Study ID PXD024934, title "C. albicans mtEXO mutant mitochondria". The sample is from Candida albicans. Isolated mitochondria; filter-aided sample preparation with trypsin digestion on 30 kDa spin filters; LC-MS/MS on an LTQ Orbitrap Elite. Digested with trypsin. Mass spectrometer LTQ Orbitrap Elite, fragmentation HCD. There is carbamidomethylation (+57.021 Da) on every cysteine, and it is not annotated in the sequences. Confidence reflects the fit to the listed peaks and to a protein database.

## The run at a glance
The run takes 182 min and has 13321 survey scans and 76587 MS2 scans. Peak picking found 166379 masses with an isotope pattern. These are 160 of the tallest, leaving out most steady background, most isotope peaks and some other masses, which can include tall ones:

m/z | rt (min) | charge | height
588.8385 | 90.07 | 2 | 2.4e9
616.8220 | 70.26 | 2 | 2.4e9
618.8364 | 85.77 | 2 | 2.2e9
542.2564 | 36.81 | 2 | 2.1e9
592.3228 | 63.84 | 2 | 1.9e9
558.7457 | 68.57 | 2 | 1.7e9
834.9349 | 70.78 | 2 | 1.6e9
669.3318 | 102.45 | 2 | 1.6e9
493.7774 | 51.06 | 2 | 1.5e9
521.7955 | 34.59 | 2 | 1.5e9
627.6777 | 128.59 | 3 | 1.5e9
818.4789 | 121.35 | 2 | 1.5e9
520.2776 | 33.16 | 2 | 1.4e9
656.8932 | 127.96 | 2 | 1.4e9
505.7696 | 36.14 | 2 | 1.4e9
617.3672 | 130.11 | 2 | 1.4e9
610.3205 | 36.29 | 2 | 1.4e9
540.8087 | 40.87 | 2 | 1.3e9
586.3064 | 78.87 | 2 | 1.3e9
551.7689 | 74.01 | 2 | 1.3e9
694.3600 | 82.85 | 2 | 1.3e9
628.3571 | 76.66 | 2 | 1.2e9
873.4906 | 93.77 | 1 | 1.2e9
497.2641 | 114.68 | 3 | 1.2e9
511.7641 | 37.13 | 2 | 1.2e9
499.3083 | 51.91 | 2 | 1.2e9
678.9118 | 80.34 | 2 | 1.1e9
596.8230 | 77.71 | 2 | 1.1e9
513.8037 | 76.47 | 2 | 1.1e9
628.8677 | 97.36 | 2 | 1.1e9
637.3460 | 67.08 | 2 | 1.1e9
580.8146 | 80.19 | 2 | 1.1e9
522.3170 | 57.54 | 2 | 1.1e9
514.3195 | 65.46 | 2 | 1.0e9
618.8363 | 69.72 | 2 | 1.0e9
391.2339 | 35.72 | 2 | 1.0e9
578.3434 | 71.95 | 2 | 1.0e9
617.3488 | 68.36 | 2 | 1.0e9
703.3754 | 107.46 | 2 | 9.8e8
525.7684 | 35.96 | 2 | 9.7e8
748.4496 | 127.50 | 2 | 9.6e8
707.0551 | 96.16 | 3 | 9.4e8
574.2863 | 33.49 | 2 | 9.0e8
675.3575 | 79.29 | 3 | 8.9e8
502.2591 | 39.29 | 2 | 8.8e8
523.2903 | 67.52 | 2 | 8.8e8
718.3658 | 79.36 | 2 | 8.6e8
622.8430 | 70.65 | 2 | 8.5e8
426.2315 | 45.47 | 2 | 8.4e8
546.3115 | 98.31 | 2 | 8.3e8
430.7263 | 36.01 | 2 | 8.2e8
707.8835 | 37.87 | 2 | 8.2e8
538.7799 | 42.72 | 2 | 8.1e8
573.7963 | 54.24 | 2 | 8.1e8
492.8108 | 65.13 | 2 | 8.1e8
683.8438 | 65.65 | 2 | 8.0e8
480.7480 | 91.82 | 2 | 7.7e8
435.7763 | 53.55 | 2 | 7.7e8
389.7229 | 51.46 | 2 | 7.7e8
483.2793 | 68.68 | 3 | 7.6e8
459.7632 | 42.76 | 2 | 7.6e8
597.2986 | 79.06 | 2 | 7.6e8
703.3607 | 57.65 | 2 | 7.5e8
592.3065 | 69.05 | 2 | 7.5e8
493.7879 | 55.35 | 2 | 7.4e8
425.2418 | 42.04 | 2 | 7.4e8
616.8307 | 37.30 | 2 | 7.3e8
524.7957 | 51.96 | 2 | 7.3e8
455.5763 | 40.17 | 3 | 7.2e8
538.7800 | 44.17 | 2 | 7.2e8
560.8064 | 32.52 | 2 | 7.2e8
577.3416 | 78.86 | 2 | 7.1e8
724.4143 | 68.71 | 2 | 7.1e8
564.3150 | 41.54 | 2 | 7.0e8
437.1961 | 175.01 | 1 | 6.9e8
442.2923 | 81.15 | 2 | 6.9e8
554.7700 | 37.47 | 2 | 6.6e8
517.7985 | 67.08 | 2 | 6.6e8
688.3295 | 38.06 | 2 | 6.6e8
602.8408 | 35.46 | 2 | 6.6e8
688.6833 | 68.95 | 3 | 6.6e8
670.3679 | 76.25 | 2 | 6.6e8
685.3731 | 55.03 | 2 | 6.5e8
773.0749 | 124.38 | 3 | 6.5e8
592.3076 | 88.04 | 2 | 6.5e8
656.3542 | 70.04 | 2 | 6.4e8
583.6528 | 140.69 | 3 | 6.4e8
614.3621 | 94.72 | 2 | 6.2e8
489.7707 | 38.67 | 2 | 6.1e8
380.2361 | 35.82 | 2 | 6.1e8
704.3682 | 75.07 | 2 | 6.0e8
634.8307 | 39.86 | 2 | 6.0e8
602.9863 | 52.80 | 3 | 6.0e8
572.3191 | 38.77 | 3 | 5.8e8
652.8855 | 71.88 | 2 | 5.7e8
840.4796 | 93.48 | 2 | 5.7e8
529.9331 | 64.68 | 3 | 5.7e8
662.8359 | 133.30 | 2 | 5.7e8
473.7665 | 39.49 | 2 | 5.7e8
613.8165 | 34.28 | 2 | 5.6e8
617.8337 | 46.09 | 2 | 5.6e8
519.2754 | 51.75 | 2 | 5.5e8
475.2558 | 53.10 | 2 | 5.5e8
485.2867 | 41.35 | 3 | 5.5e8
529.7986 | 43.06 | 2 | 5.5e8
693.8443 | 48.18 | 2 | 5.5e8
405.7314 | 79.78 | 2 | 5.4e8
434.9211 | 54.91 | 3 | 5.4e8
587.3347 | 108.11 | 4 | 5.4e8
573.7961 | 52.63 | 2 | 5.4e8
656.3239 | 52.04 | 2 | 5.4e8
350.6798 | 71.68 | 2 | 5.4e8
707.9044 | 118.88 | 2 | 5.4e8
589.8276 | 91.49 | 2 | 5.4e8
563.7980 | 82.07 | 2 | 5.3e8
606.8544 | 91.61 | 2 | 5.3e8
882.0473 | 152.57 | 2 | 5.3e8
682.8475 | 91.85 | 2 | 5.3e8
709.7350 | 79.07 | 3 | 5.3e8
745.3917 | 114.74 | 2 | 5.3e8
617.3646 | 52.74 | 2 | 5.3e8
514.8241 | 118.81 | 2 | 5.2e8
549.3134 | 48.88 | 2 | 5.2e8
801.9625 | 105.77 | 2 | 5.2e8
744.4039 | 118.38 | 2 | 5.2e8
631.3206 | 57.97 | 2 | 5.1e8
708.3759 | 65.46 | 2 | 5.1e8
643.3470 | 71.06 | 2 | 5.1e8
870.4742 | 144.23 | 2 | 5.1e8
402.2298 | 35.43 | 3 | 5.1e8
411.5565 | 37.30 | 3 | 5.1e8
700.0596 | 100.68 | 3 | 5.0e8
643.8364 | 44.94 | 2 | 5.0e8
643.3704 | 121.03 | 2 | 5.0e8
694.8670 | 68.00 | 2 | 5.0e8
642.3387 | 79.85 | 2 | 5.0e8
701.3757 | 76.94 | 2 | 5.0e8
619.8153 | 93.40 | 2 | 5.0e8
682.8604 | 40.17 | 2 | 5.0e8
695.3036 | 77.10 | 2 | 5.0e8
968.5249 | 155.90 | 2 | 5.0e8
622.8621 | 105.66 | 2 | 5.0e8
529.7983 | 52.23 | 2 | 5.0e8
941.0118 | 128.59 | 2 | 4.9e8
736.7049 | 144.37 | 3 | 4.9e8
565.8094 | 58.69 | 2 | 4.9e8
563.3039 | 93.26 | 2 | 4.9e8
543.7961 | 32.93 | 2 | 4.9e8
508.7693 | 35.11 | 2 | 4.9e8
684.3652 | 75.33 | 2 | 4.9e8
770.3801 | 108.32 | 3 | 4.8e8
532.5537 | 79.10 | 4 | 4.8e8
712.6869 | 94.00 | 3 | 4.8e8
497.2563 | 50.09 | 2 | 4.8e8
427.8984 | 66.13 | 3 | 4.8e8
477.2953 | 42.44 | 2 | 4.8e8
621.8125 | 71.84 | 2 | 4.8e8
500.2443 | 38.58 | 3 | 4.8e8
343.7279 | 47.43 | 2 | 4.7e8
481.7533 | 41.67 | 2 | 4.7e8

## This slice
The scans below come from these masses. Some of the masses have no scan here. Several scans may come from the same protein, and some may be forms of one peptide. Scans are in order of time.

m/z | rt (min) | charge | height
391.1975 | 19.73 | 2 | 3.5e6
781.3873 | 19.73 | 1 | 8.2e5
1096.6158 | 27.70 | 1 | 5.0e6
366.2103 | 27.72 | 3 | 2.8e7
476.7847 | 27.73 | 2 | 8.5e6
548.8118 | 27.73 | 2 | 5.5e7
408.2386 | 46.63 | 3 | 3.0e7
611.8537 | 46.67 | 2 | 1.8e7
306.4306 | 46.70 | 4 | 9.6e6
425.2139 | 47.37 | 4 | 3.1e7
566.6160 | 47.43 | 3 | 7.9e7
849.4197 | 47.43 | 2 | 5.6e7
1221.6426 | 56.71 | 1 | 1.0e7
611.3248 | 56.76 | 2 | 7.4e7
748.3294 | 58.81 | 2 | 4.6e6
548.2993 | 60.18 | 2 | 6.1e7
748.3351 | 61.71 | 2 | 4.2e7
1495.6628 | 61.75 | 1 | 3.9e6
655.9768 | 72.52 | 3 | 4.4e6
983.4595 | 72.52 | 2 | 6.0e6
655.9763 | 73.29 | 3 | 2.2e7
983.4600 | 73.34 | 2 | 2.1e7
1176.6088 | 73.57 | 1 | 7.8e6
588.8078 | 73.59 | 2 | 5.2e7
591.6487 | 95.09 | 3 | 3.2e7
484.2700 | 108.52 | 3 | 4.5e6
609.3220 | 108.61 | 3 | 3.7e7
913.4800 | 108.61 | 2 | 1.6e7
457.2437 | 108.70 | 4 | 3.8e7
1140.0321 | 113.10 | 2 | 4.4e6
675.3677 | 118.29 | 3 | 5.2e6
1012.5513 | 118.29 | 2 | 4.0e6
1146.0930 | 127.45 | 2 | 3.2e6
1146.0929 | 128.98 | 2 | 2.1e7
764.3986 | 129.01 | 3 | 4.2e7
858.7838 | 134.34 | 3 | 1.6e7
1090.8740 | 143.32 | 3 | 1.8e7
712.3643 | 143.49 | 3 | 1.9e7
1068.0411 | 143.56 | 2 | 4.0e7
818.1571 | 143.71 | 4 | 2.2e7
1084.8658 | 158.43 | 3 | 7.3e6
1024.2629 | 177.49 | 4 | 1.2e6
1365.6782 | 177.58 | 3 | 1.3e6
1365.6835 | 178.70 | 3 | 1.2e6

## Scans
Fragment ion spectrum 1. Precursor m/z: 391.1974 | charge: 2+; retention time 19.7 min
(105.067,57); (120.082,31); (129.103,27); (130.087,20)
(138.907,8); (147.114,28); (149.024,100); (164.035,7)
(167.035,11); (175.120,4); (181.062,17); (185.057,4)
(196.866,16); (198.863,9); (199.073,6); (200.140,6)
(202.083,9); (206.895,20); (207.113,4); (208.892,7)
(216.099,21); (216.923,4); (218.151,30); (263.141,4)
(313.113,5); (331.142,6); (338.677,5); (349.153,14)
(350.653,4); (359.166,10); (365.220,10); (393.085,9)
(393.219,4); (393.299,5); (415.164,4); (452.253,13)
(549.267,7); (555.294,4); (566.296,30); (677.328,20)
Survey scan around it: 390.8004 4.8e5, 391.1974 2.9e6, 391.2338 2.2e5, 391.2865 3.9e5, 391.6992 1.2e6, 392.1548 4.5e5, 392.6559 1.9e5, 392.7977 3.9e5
Interpretation: SQNSFAK, 0.99
Peak identities:
ion	m/z
imm. F	120.082
y1-H2O	129.103
y1-NH3	130.087
y1	147.114
b2-NH3	199.073
y2-H2O	200.140
b2	216.099
y2	218.151
b3-NH3	313.113
int(NSF-H2O)	331.142
y6-H2O 2+	338.677
int(NSF)	349.153
y3	365.220
y4	452.253
y5-NH3	549.267
y5	566.296
y6-NH3	677.328

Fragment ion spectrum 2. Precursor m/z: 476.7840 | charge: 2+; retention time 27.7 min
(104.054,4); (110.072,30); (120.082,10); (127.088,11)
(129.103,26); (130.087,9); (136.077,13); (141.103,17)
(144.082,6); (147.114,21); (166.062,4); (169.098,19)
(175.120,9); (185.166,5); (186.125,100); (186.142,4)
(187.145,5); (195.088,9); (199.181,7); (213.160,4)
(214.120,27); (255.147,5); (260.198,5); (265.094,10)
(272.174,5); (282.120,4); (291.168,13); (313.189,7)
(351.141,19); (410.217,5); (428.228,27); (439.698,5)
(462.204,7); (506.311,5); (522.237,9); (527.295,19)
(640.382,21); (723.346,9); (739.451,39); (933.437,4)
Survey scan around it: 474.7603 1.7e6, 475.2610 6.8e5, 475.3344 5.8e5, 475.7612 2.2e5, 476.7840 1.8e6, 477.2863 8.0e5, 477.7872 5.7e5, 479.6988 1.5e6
Interpretation: NVVIVHGSK, 0.99
Peak identities:
ion	m/z
imm. H	110.072
y1-H2O	129.103
y1-NH3	130.087
y1	147.114
int(VI-CO)	185.166
a2	186.125
int(HG)	195.088
int(VI)	213.160
b2	214.120
y5-H2O 2+	255.147
int(HGS)	282.120
y3	291.168
b3	313.189
y4-H2O	410.217
y4	428.228
y5	527.295
y6	640.382
y7	739.451

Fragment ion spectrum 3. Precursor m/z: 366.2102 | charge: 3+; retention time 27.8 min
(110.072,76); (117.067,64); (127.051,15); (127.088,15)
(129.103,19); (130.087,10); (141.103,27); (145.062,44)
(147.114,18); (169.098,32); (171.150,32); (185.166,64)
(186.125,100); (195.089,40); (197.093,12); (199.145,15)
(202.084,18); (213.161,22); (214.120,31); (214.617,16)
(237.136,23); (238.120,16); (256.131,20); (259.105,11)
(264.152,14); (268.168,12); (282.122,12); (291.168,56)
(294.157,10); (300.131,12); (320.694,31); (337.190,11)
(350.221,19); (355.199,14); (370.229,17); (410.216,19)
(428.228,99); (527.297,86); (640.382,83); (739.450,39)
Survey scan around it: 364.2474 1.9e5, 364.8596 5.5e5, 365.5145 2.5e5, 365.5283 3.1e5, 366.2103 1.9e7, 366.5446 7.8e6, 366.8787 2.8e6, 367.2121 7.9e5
Relative to scan 2, this peptide measures about 144.06 Da heavier. The two peak together, so the shorter may have broken off the longer in the ion source. Recurring here: scan 2's y1, y3, y4, y5, y6 and y7.
Interpretation: GSNVVIVHGSK, 0.99
Peak identities:
ion	m/z
imm. H	110.072
a2	117.067
b2-H2O	127.051
y1-H2O	129.103
y1-NH3	130.087
b2	145.062
y1	147.114
int(VV-CO)	171.150
int(VI-CO)	185.166
int(NV-CO)	186.125
int(HG)	195.089
int(VV)	199.145
int(SN)	202.084
int(VI)	213.161
int(NV)	214.120
y4 2+	214.617
int(VH)	237.136
b3	259.105
y5 2+	264.152
int(HGS)	282.122
y3	291.168
int(VHG)	294.157
y6 2+	320.694
int(IVH)	350.221
y7 2+	370.229
y4-H2O	410.216
y4	428.228
y5	527.297
y6	640.382
y7	739.450

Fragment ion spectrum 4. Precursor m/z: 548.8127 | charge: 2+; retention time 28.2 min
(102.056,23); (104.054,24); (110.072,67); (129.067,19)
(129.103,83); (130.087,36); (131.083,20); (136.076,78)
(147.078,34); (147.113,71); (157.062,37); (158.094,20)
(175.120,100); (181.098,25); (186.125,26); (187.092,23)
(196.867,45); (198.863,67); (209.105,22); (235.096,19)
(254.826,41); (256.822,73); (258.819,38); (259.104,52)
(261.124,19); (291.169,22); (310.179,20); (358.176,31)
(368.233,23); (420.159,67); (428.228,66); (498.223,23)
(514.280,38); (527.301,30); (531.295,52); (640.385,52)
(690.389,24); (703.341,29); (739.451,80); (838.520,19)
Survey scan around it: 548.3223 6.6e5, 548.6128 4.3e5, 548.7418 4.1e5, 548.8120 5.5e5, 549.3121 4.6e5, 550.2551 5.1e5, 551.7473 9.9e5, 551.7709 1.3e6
The same neutral mass as scan 3, in a different charge state and at about the same time. Recurring here: scan 3's b3, y1, y3, y4, y5, y6 and y7.
Interpretation: GSNVVIVHGSK, 0.99
Peak identities:
ion	m/z
imm. H	110.072
y1-H2O	129.103
y1-NH3	130.087
y1	147.113
b3	259.104
y3	291.169
b4	358.176
y4	428.228
y5	527.301
y6	640.385
y7	739.451
y8	838.520

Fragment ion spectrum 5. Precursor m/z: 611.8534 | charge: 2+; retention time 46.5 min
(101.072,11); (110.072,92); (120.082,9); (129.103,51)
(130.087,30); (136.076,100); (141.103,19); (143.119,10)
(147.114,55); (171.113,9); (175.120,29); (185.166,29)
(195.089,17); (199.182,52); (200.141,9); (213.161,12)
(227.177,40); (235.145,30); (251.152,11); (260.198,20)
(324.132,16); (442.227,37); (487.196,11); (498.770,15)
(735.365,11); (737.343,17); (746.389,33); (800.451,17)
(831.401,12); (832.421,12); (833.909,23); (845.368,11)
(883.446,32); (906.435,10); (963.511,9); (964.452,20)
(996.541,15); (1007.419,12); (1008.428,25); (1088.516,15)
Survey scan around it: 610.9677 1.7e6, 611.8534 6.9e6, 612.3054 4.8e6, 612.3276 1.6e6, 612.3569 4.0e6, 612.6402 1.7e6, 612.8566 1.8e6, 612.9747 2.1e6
Interpretation: LLLHGEHYLK, 0.99
Peak identities:
ion	m/z
imm. H	110.072
y1-H2O	129.103
y1-NH3	130.087
imm. Y	136.076
y1	147.114
int(HG)	195.089
a2	199.182
b2	227.177
int(LH)	251.152
y2	260.198
int(HGE)	324.132
y7 2+	442.227
int(GEHY)	487.196
y8 2+	498.770
y6	746.389
b7	800.451
y7	883.446
b8	963.511
y8	996.541

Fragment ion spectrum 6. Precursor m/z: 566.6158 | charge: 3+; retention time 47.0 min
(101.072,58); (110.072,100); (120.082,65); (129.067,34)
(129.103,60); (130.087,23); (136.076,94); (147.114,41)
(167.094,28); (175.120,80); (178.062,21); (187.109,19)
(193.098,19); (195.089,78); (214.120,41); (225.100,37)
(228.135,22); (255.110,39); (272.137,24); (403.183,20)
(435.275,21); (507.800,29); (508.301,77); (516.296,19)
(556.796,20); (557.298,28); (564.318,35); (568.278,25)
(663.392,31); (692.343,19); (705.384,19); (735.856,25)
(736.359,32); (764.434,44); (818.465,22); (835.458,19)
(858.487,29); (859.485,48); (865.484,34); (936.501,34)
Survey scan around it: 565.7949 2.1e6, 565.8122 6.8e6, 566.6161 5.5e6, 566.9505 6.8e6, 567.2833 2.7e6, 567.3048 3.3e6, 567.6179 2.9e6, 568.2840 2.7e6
Interpretation: GAVSHDEHTTVEFIR, 0.99
Peak identities:
ion	m/z
a2	101.072
imm. H	110.072
imm. F	120.082
b2	129.067
y1	175.120
b3	228.135
y3	435.275
y9-H2O 2+	557.298
y4	564.318
y5	663.392
y11 2+	692.343
y12 2+	735.856
y12 2+ iso1	736.359
y6	764.434
y7	865.484

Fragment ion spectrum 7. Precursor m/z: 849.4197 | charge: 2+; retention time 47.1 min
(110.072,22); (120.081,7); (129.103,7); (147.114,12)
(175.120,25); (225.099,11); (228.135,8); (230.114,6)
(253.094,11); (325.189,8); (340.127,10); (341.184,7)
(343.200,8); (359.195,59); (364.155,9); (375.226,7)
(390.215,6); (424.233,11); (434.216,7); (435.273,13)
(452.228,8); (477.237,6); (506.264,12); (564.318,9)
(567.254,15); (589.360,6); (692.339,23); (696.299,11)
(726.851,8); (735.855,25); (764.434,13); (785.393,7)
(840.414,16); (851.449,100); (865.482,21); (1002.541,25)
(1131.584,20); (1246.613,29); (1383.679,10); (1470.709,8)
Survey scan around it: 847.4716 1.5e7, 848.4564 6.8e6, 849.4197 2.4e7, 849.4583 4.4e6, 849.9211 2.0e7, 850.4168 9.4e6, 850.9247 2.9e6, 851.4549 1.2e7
Same neutral mass as scan 6, in a different charge state and at about the same time. Shared peaks include that scan's b3, y1, y3, y4, y6, y7, y11 2+ and y12 2+.
Interpretation: GAVSHDEHTTVEFIR, 0.99
Peak identities:
ion	m/z
imm. H	110.072
imm. F	120.081
y1	175.120
int(SH)	225.099
b3	228.135
int(HD)	253.094
int(SHD)	340.127
a5	424.233
b5-H2O	434.216
y3	435.273
b5	452.228
int(TVEF)	477.237
y4	564.318
b6	567.254
y11 2+	692.339
b7	696.299
y12-H2O 2+	726.851
y12 2+	735.855
y6	764.434
y13 2+	785.393
precursor-H2O 2+	840.414
y7	865.482
y8	1002.541
y9	1131.584
y10	1246.613
y11	1383.679
y12	1470.709

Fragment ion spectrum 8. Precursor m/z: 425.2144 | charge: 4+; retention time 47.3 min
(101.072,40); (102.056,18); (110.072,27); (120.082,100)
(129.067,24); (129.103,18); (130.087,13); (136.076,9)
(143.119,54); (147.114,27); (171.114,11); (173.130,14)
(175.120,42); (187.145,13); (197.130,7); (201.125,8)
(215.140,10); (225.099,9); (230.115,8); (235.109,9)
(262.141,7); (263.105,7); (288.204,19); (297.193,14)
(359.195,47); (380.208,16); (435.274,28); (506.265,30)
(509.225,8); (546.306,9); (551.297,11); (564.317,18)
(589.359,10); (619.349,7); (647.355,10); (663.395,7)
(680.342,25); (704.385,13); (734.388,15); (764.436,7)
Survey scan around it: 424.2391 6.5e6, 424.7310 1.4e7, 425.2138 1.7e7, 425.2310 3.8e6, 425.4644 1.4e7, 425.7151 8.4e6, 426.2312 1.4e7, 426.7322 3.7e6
The same neutral mass as scan 6, in a different charge state and at about the same time. Shared peaks include scan 6's b2, y1, y3, y4 and y6.
Interpretation: GAVSHDEHTTVEFIR, 0.99
Peak identities:
ion	m/z
a2	101.072
imm. E	102.056
imm. H	110.072
imm. F	120.082
b2	129.067
int(AV-CO)	143.119
int(AV)	171.114
int(TV-CO)	173.130
y1	175.120
int(TV)	201.125
int(SH)	225.099
y2	288.204
y3	435.274
b10-H2O 2+	509.225
y4-H2O	546.306
y4	564.317
y6	764.436
Probable co-eluting peptide: AGTLFPDK, charge 2, m/z 424.73; its peaks: y1 147.114, b3 230.115, y2 262.141, y3 359.195, y4 506.265, y5 619.349

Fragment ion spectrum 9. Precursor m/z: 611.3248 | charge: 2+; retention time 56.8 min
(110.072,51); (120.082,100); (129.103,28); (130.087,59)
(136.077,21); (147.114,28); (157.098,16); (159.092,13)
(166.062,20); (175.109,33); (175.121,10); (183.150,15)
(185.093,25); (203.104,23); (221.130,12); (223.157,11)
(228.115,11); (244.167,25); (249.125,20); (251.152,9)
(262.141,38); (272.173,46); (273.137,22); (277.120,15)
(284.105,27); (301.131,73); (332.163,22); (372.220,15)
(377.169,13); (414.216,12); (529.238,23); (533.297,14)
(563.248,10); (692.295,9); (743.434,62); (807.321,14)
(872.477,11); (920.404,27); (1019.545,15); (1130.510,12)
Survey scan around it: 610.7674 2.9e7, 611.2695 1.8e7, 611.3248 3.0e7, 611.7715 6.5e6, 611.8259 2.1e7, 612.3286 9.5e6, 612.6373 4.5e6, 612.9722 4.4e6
Interpretation: TTFEPISTTPK, 0.99
Peak identities:
ion	m/z
imm. F	120.082
y1-H2O	129.103
y1-NH3	130.087
y1	147.114
a2	175.109
b2-H2O	185.093
b2	203.104
int(TF-CO)	221.130
y2	244.167
int(TF)	249.125
int(FE)	277.120
b3-H2O	332.163
y7 2+	372.220
y5	533.297
y7	743.434
y8	872.477
y9	1019.545
Probable co-eluting peptide: YHLDEWDDK, charge 2, m/z 610.77; its peaks: y2 262.141, b2 301.131, y3 377.169, b3 414.216, y4 563.248, y5 692.295, y6 807.321, y7 920.404

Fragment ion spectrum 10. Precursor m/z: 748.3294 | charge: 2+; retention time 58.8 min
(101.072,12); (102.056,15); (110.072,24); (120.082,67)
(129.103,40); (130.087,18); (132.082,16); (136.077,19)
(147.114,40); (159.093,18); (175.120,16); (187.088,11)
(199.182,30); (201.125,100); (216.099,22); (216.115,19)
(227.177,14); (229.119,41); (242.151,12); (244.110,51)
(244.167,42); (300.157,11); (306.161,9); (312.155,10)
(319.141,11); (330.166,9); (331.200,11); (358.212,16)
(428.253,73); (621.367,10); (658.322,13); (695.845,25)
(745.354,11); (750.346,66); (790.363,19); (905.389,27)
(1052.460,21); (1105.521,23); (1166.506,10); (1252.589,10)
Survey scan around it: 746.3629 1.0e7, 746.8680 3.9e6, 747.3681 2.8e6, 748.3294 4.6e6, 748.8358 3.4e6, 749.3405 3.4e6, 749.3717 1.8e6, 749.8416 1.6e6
Interpretation: DITNFDSDTENPK, 0.90
Peak identities:
ion	m/z
imm. E	102.056
imm. F	120.082
y1-H2O	129.103
y1-NH3	130.087
y1	147.114
a2	201.125
int(TN)	216.099
b2	229.119
y2	244.167
b3-H2O	312.155
b3	330.166
y3	358.212
y7	790.363
y8	905.389
y9	1052.460
y10	1166.506

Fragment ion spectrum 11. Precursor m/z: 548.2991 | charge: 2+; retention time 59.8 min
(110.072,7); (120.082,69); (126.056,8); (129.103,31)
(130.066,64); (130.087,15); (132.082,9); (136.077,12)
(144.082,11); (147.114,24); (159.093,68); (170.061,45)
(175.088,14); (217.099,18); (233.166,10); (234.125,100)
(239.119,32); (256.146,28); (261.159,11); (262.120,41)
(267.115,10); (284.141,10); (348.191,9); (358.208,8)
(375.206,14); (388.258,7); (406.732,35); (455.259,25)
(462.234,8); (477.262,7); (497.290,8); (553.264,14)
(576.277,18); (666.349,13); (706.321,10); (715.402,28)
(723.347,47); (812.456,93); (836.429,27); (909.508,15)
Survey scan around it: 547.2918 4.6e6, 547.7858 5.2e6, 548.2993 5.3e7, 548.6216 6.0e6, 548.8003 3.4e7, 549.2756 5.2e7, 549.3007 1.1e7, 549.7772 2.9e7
Interpretation: WPPPTEGAIK, 0.99
Peak identities:
ion	m/z
y1-H2O	129.103
y1-NH3	130.087
y1	147.114
imm. W	159.093
a2	256.146
b2	284.141
y7 2+	358.208
y4	388.258
y8 2+	406.732
y9 2+	455.259
int(PPTEGA)	553.264
y7	715.402
y8	812.456
y9	909.508
Probable co-eluting peptide: NFIFNNSNK, charge 2, m/z 549.28; its peaks: y2 261.159, b2 262.120, y3 348.191, b3 375.206, y4 462.234, y5 576.277, y6 723.347, y7 836.429

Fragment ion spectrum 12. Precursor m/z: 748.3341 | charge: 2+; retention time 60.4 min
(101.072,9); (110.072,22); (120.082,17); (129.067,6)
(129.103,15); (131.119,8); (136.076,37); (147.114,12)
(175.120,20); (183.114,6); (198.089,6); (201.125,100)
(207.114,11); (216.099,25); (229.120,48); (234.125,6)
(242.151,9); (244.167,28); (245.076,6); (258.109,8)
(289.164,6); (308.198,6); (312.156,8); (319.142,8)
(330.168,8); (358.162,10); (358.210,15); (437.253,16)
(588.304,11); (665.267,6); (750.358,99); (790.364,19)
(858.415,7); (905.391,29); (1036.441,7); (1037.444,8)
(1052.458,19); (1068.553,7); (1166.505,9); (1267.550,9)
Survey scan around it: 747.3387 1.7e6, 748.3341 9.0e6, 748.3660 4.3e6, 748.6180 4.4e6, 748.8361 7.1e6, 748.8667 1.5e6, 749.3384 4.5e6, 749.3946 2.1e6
The same precursor as scan 10, but 2 min later. Shared peaks include that scan's b3, y1, y2, y3, y7, y8, y9 and y10.
Interpretation: DITNFDSDTENPK, 0.99
Peak identities:
ion	m/z
imm. F	120.082
y1-H2O	129.103
y1	147.114
int(TN-H2O)	198.089
a2	201.125
int(TN)	216.099
b2	229.120
y2	244.167
b3-H2O	312.156
b3	330.168
y3	358.210
y5	588.304
y7	790.364
y8	905.391
y9	1052.458
y10	1166.505
y11	1267.550

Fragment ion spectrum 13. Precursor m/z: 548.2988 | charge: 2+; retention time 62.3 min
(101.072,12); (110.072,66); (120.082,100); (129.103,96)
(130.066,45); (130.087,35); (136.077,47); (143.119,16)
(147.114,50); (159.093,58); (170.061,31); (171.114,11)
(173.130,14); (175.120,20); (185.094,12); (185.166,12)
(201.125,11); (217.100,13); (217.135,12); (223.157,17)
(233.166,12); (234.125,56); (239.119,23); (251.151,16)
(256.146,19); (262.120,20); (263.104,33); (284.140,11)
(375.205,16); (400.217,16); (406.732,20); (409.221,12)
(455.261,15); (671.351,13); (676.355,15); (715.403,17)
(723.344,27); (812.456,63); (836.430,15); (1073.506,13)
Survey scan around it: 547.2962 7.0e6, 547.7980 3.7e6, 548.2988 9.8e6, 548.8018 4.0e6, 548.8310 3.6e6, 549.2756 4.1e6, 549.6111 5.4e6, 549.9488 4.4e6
The same precursor as scan 11, but 3 min later. Recurring here: that scan's b2, y1, y7, y8, y8 2+ and y9 2+.
Interpretation: WPPPTEGAIK, 0.90
Peak identities:
ion	m/z
y1-H2O	129.103
y1-NH3	130.087
y1	147.114
imm. W	159.093
a2	256.146
b2	284.140
y8 2+	406.732
y9 2+	455.261
y7	715.403
y8	812.456

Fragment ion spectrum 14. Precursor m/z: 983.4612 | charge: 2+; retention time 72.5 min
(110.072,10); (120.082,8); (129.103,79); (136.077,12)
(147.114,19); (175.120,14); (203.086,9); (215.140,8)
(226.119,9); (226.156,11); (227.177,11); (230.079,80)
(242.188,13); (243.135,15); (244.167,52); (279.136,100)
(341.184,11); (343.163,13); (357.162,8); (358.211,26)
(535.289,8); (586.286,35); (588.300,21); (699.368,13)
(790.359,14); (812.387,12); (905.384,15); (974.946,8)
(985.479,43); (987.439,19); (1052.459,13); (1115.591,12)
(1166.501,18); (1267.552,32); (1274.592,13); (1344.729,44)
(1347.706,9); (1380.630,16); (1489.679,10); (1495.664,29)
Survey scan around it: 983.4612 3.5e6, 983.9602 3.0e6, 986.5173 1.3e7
Relative to scan 12, the neutral mass is about 470.25 Da heavier. The peaks in common include that scan's y2, y3, y5, y7, y8, y9, y10 and y11. Shifted by that mass: scan 12's b2 to 699.368 (b6 here).
Interpretation: DNLKDITNFDSDTENPK, 0.99
Peak identities:
ion	m/z
imm. F	120.082
y1-H2O	129.103
y1	147.114
int(IT)	215.140
y2-H2O	226.156
b2	230.079
int(LK)	242.188
y2	244.167
y3-NH3	341.184
b3	343.163
y3	358.211
b5	586.286
y5	588.300
b6	699.368
y7	790.359
y14 2+	812.387
y8	905.384
precursor-NH3 2+	974.946
y9	1052.459
y10	1166.501
y11	1267.552
y12	1380.630
y13	1495.664

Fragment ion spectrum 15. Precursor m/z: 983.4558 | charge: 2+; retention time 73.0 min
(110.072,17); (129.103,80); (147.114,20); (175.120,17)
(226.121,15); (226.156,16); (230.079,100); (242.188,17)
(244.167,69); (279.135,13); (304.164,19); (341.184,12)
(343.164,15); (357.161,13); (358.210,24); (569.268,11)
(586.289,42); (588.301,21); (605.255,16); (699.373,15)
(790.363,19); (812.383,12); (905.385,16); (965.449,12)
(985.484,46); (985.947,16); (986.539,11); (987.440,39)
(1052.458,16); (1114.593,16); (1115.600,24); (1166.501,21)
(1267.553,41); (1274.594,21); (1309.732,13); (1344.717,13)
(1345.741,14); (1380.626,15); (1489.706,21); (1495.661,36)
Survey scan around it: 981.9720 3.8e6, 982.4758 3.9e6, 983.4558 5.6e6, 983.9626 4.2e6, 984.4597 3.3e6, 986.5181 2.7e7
Same precursor as scan 14. The peaks in common include that scan's y7, y8, y9, y10, y11, y12, y13 and y14 2+.
Interpretation: DNLKDITNFDSDTENPK, 0.99
Peak identities:
ion	m/z
y1-H2O	129.103
y1	147.114
y2-H2O	226.156
b2	230.079
int(LK)	242.188
y2	244.167
y3-NH3	341.184
b3	343.164
y3	358.210
b5	586.289
y5	588.301
b6	699.373
y7	790.363
y14 2+	812.383
y8	905.385
y9	1052.458
y10	1166.501
y11	1267.553
y12	1380.626
y13	1495.661

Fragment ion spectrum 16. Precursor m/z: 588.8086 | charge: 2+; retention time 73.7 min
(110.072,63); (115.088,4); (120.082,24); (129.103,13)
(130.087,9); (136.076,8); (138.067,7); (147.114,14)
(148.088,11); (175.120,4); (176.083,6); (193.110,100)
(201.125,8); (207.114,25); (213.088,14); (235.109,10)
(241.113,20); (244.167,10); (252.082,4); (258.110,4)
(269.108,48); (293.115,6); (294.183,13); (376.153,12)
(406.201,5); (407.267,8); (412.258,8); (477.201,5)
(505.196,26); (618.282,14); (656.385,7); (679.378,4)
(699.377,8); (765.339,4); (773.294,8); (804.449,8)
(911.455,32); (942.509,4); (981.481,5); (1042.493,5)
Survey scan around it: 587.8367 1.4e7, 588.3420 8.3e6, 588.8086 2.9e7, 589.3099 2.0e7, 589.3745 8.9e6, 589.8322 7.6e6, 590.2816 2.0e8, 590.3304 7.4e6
Interpretation: SFATNPFPAPK, 0.99
Peak identities:
ion	m/z
imm. F	120.082
y1-H2O	129.103
y1-NH3	130.087
y1	147.114
a2	207.114
b2	235.109
y2	244.167
y4	412.258
y6	656.385
y9	942.509

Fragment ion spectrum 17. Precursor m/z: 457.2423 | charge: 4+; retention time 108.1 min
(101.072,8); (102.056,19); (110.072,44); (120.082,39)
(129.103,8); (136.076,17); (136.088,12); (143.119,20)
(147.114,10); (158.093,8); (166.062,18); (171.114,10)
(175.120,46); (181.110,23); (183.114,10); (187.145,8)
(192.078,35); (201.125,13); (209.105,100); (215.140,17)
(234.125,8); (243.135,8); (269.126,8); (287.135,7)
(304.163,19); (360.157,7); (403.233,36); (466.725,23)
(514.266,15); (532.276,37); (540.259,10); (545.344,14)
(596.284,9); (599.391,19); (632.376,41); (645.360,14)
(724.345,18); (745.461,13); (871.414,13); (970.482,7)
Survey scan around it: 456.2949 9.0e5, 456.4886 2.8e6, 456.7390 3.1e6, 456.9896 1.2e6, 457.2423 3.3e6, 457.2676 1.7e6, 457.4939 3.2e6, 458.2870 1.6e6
Interpretation: NFNPMLLLHGEHYLK, 0.45
Peak identities:
ion	m/z
imm. E	102.056
imm. H	110.072
imm. F	120.082
y1-H2O	129.103
imm. Y	136.076
y1	147.114
a2	234.125
b9-NH3 2+	532.276

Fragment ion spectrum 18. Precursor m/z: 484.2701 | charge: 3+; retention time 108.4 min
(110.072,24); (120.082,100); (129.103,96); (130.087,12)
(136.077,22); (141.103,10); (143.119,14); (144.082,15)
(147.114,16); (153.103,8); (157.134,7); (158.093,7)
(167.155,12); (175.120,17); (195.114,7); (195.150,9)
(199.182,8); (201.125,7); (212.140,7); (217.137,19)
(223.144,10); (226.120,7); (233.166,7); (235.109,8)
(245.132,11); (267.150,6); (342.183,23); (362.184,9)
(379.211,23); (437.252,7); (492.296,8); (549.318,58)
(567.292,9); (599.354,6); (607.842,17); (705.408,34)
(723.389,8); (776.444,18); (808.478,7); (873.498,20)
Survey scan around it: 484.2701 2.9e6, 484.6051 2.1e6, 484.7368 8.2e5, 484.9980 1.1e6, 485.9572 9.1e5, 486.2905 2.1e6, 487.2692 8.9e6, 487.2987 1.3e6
Interpretation: PMLLLHGEHYLK, 0.40
Peak identities:
ion	m/z
imm. H	110.072
y1-H2O	129.103
y1-NH3	130.087
imm. Y	136.077
y1	147.114
b3	342.183
b4-H2O	437.252
b6	705.408

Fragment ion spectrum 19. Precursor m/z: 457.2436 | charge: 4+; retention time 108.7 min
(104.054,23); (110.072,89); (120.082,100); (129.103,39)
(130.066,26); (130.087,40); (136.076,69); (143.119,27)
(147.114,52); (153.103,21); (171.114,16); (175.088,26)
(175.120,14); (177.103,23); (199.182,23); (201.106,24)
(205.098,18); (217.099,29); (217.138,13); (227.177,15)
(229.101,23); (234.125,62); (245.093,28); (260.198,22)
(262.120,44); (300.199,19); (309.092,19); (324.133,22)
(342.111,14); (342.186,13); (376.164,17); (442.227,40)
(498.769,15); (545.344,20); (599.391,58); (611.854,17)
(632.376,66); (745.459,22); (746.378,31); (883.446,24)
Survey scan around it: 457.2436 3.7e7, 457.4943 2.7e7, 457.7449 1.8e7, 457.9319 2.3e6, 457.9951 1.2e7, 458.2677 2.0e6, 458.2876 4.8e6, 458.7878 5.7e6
Against scan 5, the neutral mass is about 603.25 Da heavier. Shared peaks include scan 5's y1, y2, y7, y7 2+ and y8 2+.
Interpretation: NFNPMLLLHGEHYLK, 0.99
Peak identities:
ion	m/z
imm. M	104.054
imm. H	110.072
imm. F	120.082
y1-H2O	129.103
y1-NH3	130.087
imm. Y	136.076
y1	147.114
int(LL-CO)	199.182
int(PM-CO)	201.106
int(LL)	227.177
int(PM)	229.101
a2	234.125
b2-NH3	245.093
y2	260.198
b2	262.120
int(HGE)	324.133
int(PML)	342.186
b3	376.164
y7 2+	442.227
y8 2+	498.769
y10 2+	611.854
y7	883.446

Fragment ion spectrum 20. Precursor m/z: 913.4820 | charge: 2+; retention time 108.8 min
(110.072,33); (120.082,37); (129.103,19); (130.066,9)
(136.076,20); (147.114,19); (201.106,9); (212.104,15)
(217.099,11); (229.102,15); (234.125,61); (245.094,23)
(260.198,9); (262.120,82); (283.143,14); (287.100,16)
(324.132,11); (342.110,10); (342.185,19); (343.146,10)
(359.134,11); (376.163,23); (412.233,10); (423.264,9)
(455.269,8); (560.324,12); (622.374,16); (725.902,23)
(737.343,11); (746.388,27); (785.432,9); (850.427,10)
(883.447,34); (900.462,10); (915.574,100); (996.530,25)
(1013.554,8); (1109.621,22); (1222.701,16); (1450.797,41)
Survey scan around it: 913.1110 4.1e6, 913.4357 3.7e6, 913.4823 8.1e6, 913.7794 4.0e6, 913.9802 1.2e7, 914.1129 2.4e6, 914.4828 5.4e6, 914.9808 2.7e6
The same neutral mass as scan 19, in a different charge state and at about the same time. Shared peaks include scan 19's b2, b3, y1, y2 and y7.
Interpretation: NFNPMLLLHGEHYLK, 0.99
Peak identities:
ion	m/z
imm. H	110.072
imm. F	120.082
y1-H2O	129.103
imm. Y	136.076
y1	147.114
int(PM-CO)	201.106
int(NP)	212.104
int(PM)	229.102
a2	234.125
b2-NH3	245.094
y2	260.198
b2	262.120
int(HGE)	324.132
int(PML)	342.185
int(NPM)	343.146
b3-NH3	359.134
b3	376.163
y3	423.264
int(PMLL)	455.269
y4	560.324
y12 2+	725.902
y6	746.388
y7	883.447
y8	996.530
y9	1109.621
y10	1222.701
y12	1450.797

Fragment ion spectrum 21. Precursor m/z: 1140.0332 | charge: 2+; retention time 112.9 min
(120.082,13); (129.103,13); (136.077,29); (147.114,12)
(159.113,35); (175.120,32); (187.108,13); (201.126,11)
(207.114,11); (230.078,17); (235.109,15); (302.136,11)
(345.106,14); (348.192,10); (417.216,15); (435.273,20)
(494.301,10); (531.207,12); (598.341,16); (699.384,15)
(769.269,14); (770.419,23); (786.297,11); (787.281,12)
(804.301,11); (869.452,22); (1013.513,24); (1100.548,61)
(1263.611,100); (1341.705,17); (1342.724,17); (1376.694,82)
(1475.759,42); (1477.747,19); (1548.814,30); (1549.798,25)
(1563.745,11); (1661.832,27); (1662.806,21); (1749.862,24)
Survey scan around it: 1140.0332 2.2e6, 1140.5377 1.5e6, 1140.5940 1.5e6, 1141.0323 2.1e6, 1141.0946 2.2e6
Interpretation: SVDNDSGEVIYSNEATYFIR, 0.99
Peak identities:
ion	m/z
imm. F	120.082
imm. Y	136.077
a2	159.113
y1	175.120
b2	187.108
int(DN)	230.078
b3	302.136
int(DND)	345.106
y3	435.273
b5	531.207
y4	598.341
y5	699.384
y6	770.419
b8-H2O	786.297
b8-NH3	787.281
b8	804.301
y8	1013.513
y9	1100.548
y10	1263.611
y11	1376.694
y12	1475.759
y14	1661.832

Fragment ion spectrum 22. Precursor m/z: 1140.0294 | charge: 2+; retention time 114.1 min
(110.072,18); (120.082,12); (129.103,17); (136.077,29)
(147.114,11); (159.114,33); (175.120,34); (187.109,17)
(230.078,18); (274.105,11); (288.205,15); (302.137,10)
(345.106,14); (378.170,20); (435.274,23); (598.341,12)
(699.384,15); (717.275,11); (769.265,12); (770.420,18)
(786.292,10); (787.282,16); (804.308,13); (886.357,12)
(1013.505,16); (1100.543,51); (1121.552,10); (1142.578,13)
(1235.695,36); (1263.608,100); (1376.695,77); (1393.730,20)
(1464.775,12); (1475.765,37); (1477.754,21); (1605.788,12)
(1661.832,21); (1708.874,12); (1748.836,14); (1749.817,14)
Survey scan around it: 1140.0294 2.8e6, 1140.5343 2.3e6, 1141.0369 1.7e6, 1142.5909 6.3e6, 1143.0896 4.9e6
The same precursor as scan 21. The peaks in common include scan 21's y5, y6, y8, y9, y10, y11, y12 and y14.
Interpretation: SVDNDSGEVIYSNEATYFIR, 0.99
Peak identities:
ion	m/z
imm. F	120.082
imm. Y	136.077
a2	159.114
y1	175.120
b2	187.109
int(DN)	230.078
int(SGE)	274.105
y2	288.205
b3	302.137
int(DND)	345.106
y3	435.274
y4	598.341
y5	699.384
y6	770.420
b8-H2O	786.292
b8-NH3	787.282
b8	804.308
b9-NH3	886.357
y8	1013.505
y9	1100.543
y10	1263.608
y11	1376.695
y12	1475.765
y14	1661.832

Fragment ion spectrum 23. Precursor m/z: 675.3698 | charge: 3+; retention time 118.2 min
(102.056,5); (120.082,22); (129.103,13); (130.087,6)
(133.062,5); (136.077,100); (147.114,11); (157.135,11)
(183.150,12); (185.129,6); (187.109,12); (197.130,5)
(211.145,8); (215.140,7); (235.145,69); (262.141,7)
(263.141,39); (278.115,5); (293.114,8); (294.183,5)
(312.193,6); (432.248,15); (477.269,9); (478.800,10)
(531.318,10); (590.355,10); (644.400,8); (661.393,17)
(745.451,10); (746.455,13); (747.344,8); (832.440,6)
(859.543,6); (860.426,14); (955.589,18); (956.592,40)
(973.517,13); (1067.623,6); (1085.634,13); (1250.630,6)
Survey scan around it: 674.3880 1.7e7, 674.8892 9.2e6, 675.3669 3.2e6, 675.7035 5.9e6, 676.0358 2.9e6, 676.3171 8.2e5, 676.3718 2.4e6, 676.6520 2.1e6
Interpretation: FNDRDVILYNIALGATTK, 0.90
Peak identities:
ion	m/z
imm. F	120.082
y1-H2O	129.103
y1-NH3	130.087
imm. Y	136.077
y1	147.114
y5	477.269
y6	590.355
y7	661.393
b6	747.344
a7	832.440
b7	860.426
b8	973.517
b10	1250.630
Probable co-eluting peptide: VYEPLTLVGLDK, charge 2, m/z 673.89; its peaks: y2 262.141, b2 263.141, y4 432.248, y5 531.318, y6 644.400, y7 745.451, y9 955.589, b10 1085.634

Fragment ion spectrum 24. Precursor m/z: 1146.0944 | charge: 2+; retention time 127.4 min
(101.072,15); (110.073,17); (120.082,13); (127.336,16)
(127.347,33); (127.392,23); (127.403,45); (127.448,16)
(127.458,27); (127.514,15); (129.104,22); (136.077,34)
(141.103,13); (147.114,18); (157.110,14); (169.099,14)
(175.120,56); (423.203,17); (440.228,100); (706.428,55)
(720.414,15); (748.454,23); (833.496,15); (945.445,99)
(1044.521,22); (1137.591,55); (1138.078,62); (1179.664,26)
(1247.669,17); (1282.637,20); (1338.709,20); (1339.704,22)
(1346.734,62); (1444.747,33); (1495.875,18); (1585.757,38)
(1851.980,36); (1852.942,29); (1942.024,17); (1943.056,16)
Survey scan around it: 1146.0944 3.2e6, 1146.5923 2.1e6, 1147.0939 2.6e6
Interpretation: RAPDYQVDVPISEDLAALYR, 0.90
Peak identities:
ion	m/z
imm. Q	101.072
imm. Y	136.077
int(AP-CO)	141.103
y1-H2O	157.110
int(AP)	169.099
y1	175.120
b4-NH3	423.203
b4	440.228
y6	706.428
b8	945.445
b9	1044.521
precursor-NH3 2+	1137.591
y11	1247.669
y12	1346.734
y13-NH3	1444.747
b14	1585.757
y16	1851.980

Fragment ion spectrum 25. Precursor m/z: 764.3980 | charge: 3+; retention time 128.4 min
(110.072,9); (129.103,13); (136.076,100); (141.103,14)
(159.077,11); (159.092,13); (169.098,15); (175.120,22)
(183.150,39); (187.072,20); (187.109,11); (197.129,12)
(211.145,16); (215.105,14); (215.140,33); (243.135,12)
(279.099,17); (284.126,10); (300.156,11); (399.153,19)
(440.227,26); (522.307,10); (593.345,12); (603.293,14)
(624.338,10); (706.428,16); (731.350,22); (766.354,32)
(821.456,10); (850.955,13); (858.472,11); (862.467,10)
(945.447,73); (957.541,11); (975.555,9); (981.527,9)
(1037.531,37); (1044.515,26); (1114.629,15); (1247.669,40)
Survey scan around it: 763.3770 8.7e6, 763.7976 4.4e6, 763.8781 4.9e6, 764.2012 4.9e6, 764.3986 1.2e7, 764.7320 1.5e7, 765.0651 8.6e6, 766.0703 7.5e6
The same neutral mass as scan 24, in a different charge state. Recurring here: that scan's b4, b8, b9, y1, y6 and y11.
Interpretation: RAPDYQVDVPISEDLAALYR, 0.99
Peak identities:
ion	m/z
imm. Y	136.076
int(AP-CO)	141.103
int(AP)	169.098
y1	175.120
int(PI-CO)	183.150
int(VD-CO)	187.109
int(VP)	197.129
int(PI)	211.145
int(VD)	215.105
int(DY)	279.099
int(APD)	284.126
int(DLA)	300.156
b4	440.227
y4	522.307
y5	593.345
b5	603.293
y11 2+	624.338
y6	706.428
b6	731.350
y7	821.456
b8	945.447
y9	1037.531
b9	1044.515
y11	1247.669

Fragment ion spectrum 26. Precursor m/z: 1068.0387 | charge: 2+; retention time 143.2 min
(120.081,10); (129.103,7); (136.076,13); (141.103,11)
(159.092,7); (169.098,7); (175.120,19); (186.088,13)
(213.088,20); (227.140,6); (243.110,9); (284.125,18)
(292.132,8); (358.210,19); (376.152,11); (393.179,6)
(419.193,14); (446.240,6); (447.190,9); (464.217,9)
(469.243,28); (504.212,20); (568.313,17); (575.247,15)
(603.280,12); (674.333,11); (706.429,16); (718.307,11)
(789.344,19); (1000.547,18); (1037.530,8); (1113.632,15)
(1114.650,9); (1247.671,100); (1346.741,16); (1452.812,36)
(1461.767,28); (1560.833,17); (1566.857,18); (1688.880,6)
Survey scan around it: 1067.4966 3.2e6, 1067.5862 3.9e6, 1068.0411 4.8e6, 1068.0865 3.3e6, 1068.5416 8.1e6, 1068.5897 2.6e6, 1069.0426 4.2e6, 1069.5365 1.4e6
Against scan 25, the neutral mass is about 156.11 Da lighter. Recurring here: that scan's y1, y6, y9 and y11. Moved by the same mass: scan 25's b4 to 284.125 (b3 here), b5 to 447.190 (b4 here), b6 to 575.247 (b5 here), b8 to 789.344 (b7 here).
Interpretation: APDYQVDVPISEDLAALYR, 0.99
Peak identities:
ion	m/z
imm. Y	136.076
a2	141.103
b2	169.098
y1	175.120
int(PD)	213.088
b3	284.125
int(YQ)	292.132
int(PDY)	376.152
a4	419.193
b4	447.190
int(PDYQ)	504.212
b5	575.247
int(PDYQV)	603.280
y6	706.429
int(PDYQVD)	718.307
b7	789.344
y9	1037.530
y11	1247.671
y12	1346.741
y13	1461.767
y14	1560.833
y15	1688.880

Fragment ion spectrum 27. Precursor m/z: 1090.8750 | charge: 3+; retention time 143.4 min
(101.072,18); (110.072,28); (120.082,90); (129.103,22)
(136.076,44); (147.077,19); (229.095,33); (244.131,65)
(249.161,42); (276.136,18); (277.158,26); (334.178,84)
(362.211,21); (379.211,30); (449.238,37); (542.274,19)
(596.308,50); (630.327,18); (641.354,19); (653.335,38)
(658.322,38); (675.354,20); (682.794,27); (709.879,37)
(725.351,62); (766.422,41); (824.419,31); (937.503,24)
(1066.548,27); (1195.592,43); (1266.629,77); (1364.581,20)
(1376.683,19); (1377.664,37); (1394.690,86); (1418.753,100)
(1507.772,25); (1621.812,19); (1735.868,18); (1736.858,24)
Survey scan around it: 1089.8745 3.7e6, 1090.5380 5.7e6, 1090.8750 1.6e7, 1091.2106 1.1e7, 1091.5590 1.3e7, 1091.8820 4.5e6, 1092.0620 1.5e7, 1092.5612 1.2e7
Interpretation: QLHYVYENDSDFQVIPTFGHLITFNSGK at M+1, 0.60
Peak identities:
ion	m/z
a1	101.072
imm. H	110.072
imm. F	120.082
y1-H2O	129.103
imm. Y	136.076
int(ITF)	362.211
b3	379.211
b4	542.274
y6	653.335
b11 2+	682.794
y13 2+	709.879
b11	1364.581
y13	1418.753

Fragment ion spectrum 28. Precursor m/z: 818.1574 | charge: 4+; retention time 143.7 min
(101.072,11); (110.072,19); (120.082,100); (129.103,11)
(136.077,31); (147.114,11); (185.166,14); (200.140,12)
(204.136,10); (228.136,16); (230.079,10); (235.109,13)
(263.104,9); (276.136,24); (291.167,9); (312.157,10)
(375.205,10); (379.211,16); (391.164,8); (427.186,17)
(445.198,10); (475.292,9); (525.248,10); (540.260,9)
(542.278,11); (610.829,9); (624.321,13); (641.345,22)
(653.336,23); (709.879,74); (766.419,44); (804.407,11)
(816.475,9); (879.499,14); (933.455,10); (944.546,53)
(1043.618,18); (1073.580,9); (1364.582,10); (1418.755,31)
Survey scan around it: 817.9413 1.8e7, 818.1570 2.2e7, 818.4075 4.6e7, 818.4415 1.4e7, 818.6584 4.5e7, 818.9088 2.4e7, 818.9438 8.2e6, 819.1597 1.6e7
Interpretation: QLHYVYENDSDFQVIPTFGHLITFNSGK, 0.99
Peak identities:
ion	m/z
a1	101.072
imm. H	110.072
imm. F	120.082
y1-H2O	129.103
imm. Y	136.077
y1	147.114
int(QV-CO)	200.140
y2	204.136
int(QV)	228.136
int(ND)	230.079
int(DF-CO)	235.109
int(DF)	263.104
int(FQ)	276.136
y3	291.167
int(FQV)	375.205
b3	379.211
int(DFQ)	391.164
b4-NH3	525.248
int(PTFGH)	540.260
b4	542.278
y11 2+	610.829
b5-NH3	624.321
b5	641.345
y6	653.336
y13 2+	709.879
y7	766.419
b6	804.407
y8	879.499
b7	933.455
y10	1073.580
b11	1364.582
y13	1418.755
Probable co-eluting peptide: ESLDFVGAELVQLSK, charge 2, m/z 817.94; its peaks: b4 445.198, y4 475.292, y9 944.546, y10 1043.618

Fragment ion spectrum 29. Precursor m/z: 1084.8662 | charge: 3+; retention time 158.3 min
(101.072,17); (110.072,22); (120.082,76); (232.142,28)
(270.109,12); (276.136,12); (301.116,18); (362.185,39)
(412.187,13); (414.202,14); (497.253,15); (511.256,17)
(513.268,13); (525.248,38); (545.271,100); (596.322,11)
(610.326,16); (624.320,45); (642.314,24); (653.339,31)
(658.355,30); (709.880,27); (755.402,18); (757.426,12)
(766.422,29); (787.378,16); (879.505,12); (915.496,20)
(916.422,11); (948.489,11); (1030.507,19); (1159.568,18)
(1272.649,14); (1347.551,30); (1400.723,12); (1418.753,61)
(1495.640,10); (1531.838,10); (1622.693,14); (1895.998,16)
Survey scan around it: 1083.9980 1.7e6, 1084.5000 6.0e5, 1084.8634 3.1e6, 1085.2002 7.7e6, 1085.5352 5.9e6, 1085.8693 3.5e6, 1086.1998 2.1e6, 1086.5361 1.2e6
Against scan 28, this peptide measures about 17.02 Da lighter. The peaks in common include scan 28's y6, y7, y8, y13 and y13 2+. Moved by the same mass: scan 28's b3 to 362.185, b4 to 525.248, b5 to 624.320, b6 to 787.378, b7 to 916.422.
Interpretation: [-17.0265]-QLHYVYENDSDFQVIPTFGHLITFNSGK, 0.90
Peak identities:
ion	m/z
imm. Q	101.072
imm. H	110.072
imm. F	120.082
int(FQ)	276.136
b3	362.185
a4	497.253
b4	525.248
a5	596.322
b5	624.320
y6	653.339
y13 2+	709.880
y14-H2O 2+	757.426
y7	766.422
b6	787.378
y8	879.505
b7	916.422
b11	1347.551
y13-H2O	1400.723
y13	1418.753
y14	1531.838
b13	1622.693

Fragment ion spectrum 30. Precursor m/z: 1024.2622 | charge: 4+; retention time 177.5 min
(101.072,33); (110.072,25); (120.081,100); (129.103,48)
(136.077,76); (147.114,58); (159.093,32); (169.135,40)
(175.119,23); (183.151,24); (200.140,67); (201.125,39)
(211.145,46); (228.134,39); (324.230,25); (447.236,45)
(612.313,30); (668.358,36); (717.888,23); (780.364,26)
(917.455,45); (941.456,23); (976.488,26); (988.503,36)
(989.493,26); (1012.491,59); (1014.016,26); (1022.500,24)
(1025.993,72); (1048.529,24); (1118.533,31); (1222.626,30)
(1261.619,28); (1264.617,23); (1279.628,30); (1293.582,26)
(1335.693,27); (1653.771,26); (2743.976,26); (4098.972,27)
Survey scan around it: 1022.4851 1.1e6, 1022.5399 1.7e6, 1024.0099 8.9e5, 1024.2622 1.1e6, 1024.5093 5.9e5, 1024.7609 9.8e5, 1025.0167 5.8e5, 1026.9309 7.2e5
Interpretation: NLYHADQVAPLLVYLGSEEVEVTGETFEAGGGWIGNTR at M+2, 0.90
Peak identities:
ion	m/z
imm. Q	101.072
imm. H	110.072
imm. F	120.081
imm. Y	136.077
imm. W	159.093
y1	175.119
int(PL-CO)	183.151
a2	200.140
int(VT)	201.125
int(PL)	211.145
b2	228.134
int(PLL)	324.230
y4	447.236
b12 2+	668.358
b13 2+	717.888
y9	917.455
b8	941.456
y10	988.503
b9	1012.491
b19-NH3 2+	1048.529
b11	1222.626
y12	1264.617
b12	1335.693

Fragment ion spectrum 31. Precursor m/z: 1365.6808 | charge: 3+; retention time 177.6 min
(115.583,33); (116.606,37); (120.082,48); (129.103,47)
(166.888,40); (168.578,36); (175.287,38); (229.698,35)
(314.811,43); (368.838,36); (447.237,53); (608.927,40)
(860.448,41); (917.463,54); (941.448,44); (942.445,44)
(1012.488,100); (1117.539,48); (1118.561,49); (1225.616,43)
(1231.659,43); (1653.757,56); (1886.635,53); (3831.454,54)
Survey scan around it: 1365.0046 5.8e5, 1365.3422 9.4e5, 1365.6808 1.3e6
Interpretation: NLYHADQVAPLLVYLGSEEVEVTGETFEAGGGWIGNTR at M+3, 0.60
Peak identities:
ion	m/z
imm. F	120.082
y4	447.237
y8	860.448
y9	917.463
b8	941.448
b8 iso1	942.445
b9	1012.488
y11	1117.539

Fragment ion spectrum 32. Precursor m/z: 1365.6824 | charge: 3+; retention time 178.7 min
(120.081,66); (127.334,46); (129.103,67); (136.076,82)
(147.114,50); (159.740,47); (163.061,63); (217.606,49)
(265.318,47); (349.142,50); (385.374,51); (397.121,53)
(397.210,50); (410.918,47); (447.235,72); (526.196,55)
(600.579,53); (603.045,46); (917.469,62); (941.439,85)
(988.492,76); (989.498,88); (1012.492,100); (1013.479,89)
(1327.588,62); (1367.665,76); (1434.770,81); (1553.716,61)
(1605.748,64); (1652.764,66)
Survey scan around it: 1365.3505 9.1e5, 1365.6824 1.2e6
Interpretation: NLYHADQVAPLLVYLGSEEVEVTGETFEAGGGWIGNTR at M+3, 0.60
Peak identities:
ion	m/z
imm. F	120.081
imm. Y	136.076
y4	447.235
y9	917.469
b8	941.439
y10	988.492
y10 iso1	989.498
b9	1012.492
b13	1434.770
y16	1652.764

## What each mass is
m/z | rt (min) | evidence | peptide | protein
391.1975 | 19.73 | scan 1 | SQNSFAK | FOX2
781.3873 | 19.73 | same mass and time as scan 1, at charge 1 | SQNSFAK | FOX2
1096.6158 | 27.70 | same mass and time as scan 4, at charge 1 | GSNVVIVHGSK | FOX2
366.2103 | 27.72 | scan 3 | GSNVVIVHGSK | FOX2
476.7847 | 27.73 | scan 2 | NVVIVHGSK | FOX2
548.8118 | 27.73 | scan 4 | GSNVVIVHGSK | FOX2
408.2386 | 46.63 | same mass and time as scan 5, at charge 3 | LLLHGEHYLK | FOX2
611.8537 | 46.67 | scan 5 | LLLHGEHYLK | FOX2
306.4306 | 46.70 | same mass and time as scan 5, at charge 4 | LLLHGEHYLK | FOX2
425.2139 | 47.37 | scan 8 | GAVSHDEHTTVEFIR | FOX2
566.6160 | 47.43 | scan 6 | GAVSHDEHTTVEFIR | FOX2
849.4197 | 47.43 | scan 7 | GAVSHDEHTTVEFIR | FOX2
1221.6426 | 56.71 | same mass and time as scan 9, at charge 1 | TTFEPISTTPK | FOX2
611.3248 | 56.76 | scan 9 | TTFEPISTTPK | FOX2
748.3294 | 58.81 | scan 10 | DITNFDSDTENPK | FOX2
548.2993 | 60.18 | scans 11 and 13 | WPPPTEGAIK | FOX2
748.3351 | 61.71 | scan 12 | DITNFDSDTENPK | FOX2
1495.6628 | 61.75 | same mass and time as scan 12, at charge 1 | DITNFDSDTENPK | FOX2
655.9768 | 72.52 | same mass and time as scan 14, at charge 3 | DNLKDITNFDSDTENPK | FOX2
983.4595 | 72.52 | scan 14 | DNLKDITNFDSDTENPK | FOX2
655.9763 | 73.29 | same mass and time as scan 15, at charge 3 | DNLKDITNFDSDTENPK | FOX2
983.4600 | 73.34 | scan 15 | DNLKDITNFDSDTENPK | FOX2
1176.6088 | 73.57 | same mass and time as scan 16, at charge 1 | SFATNPFPAPK | FOX2
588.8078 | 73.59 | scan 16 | SFATNPFPAPK | FOX2
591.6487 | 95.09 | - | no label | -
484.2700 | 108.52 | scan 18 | PMLLLHGEHYLK (only a guess) | FOX2, if the peptide is right
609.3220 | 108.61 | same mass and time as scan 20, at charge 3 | NFNPMLLLHGEHYLK | FOX2
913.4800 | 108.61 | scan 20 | NFNPMLLLHGEHYLK | FOX2
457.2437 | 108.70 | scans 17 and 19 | NFNPMLLLHGEHYLK | FOX2
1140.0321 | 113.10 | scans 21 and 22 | SVDNDSGEVIYSNEATYFIR | FOX2
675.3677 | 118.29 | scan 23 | FNDRDVILYNIALGATTK | FOX2
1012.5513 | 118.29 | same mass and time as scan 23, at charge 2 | FNDRDVILYNIALGATTK | FOX2
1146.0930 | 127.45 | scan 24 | RAPDYQVDVPISEDLAALYR | FOX2
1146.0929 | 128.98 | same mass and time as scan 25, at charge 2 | RAPDYQVDVPISEDLAALYR | FOX2
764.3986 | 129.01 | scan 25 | RAPDYQVDVPISEDLAALYR | FOX2
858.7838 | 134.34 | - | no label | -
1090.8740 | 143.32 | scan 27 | QLHYVYENDSDFQVIPTFGHLITFNSGK at M+1 (uncertain) | FOX2, if the peptide is right
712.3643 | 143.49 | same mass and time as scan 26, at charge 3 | APDYQVDVPISEDLAALYR | FOX2
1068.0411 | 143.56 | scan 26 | APDYQVDVPISEDLAALYR | FOX2
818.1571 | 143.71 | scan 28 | QLHYVYENDSDFQVIPTFGHLITFNSGK | FOX2
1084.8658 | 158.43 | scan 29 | [-17.0265]-QLHYVYENDSDFQVIPTFGHLITFNSGK | FOX2
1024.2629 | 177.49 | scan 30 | NLYHADQVAPLLVYLGSEEVEVTGETFEAGGGWIGNTR at M+2 | FOX2
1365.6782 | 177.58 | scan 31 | NLYHADQVAPLLVYLGSEEVEVTGETFEAGGGWIGNTR at M+3 (uncertain) | FOX2, if the peptide is right
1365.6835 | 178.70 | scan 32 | NLYHADQVAPLLVYLGSEEVEVTGETFEAGGGWIGNTR at M+3 (uncertain) | FOX2, if the peptide is right

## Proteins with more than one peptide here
- Scans 1, 2, 3, 4, 5, 6, 7, 8, 9, 10, 11, 12, 13, 14, 15, 16, 19, 20, 21, 22, 23, 24, 25, 26, 28, 29 and 30: 17 peptides of Peroxisomal hydratase-dehydrogenase-epimerase (FOX2, A0A1D8PJ13). These scans cover residues 514-551, 557-588, 635-687, 691-705, 709-760 and 774-804 of its 906 residues. Scans 17, 18, 27, 31 and 32 may belong here too.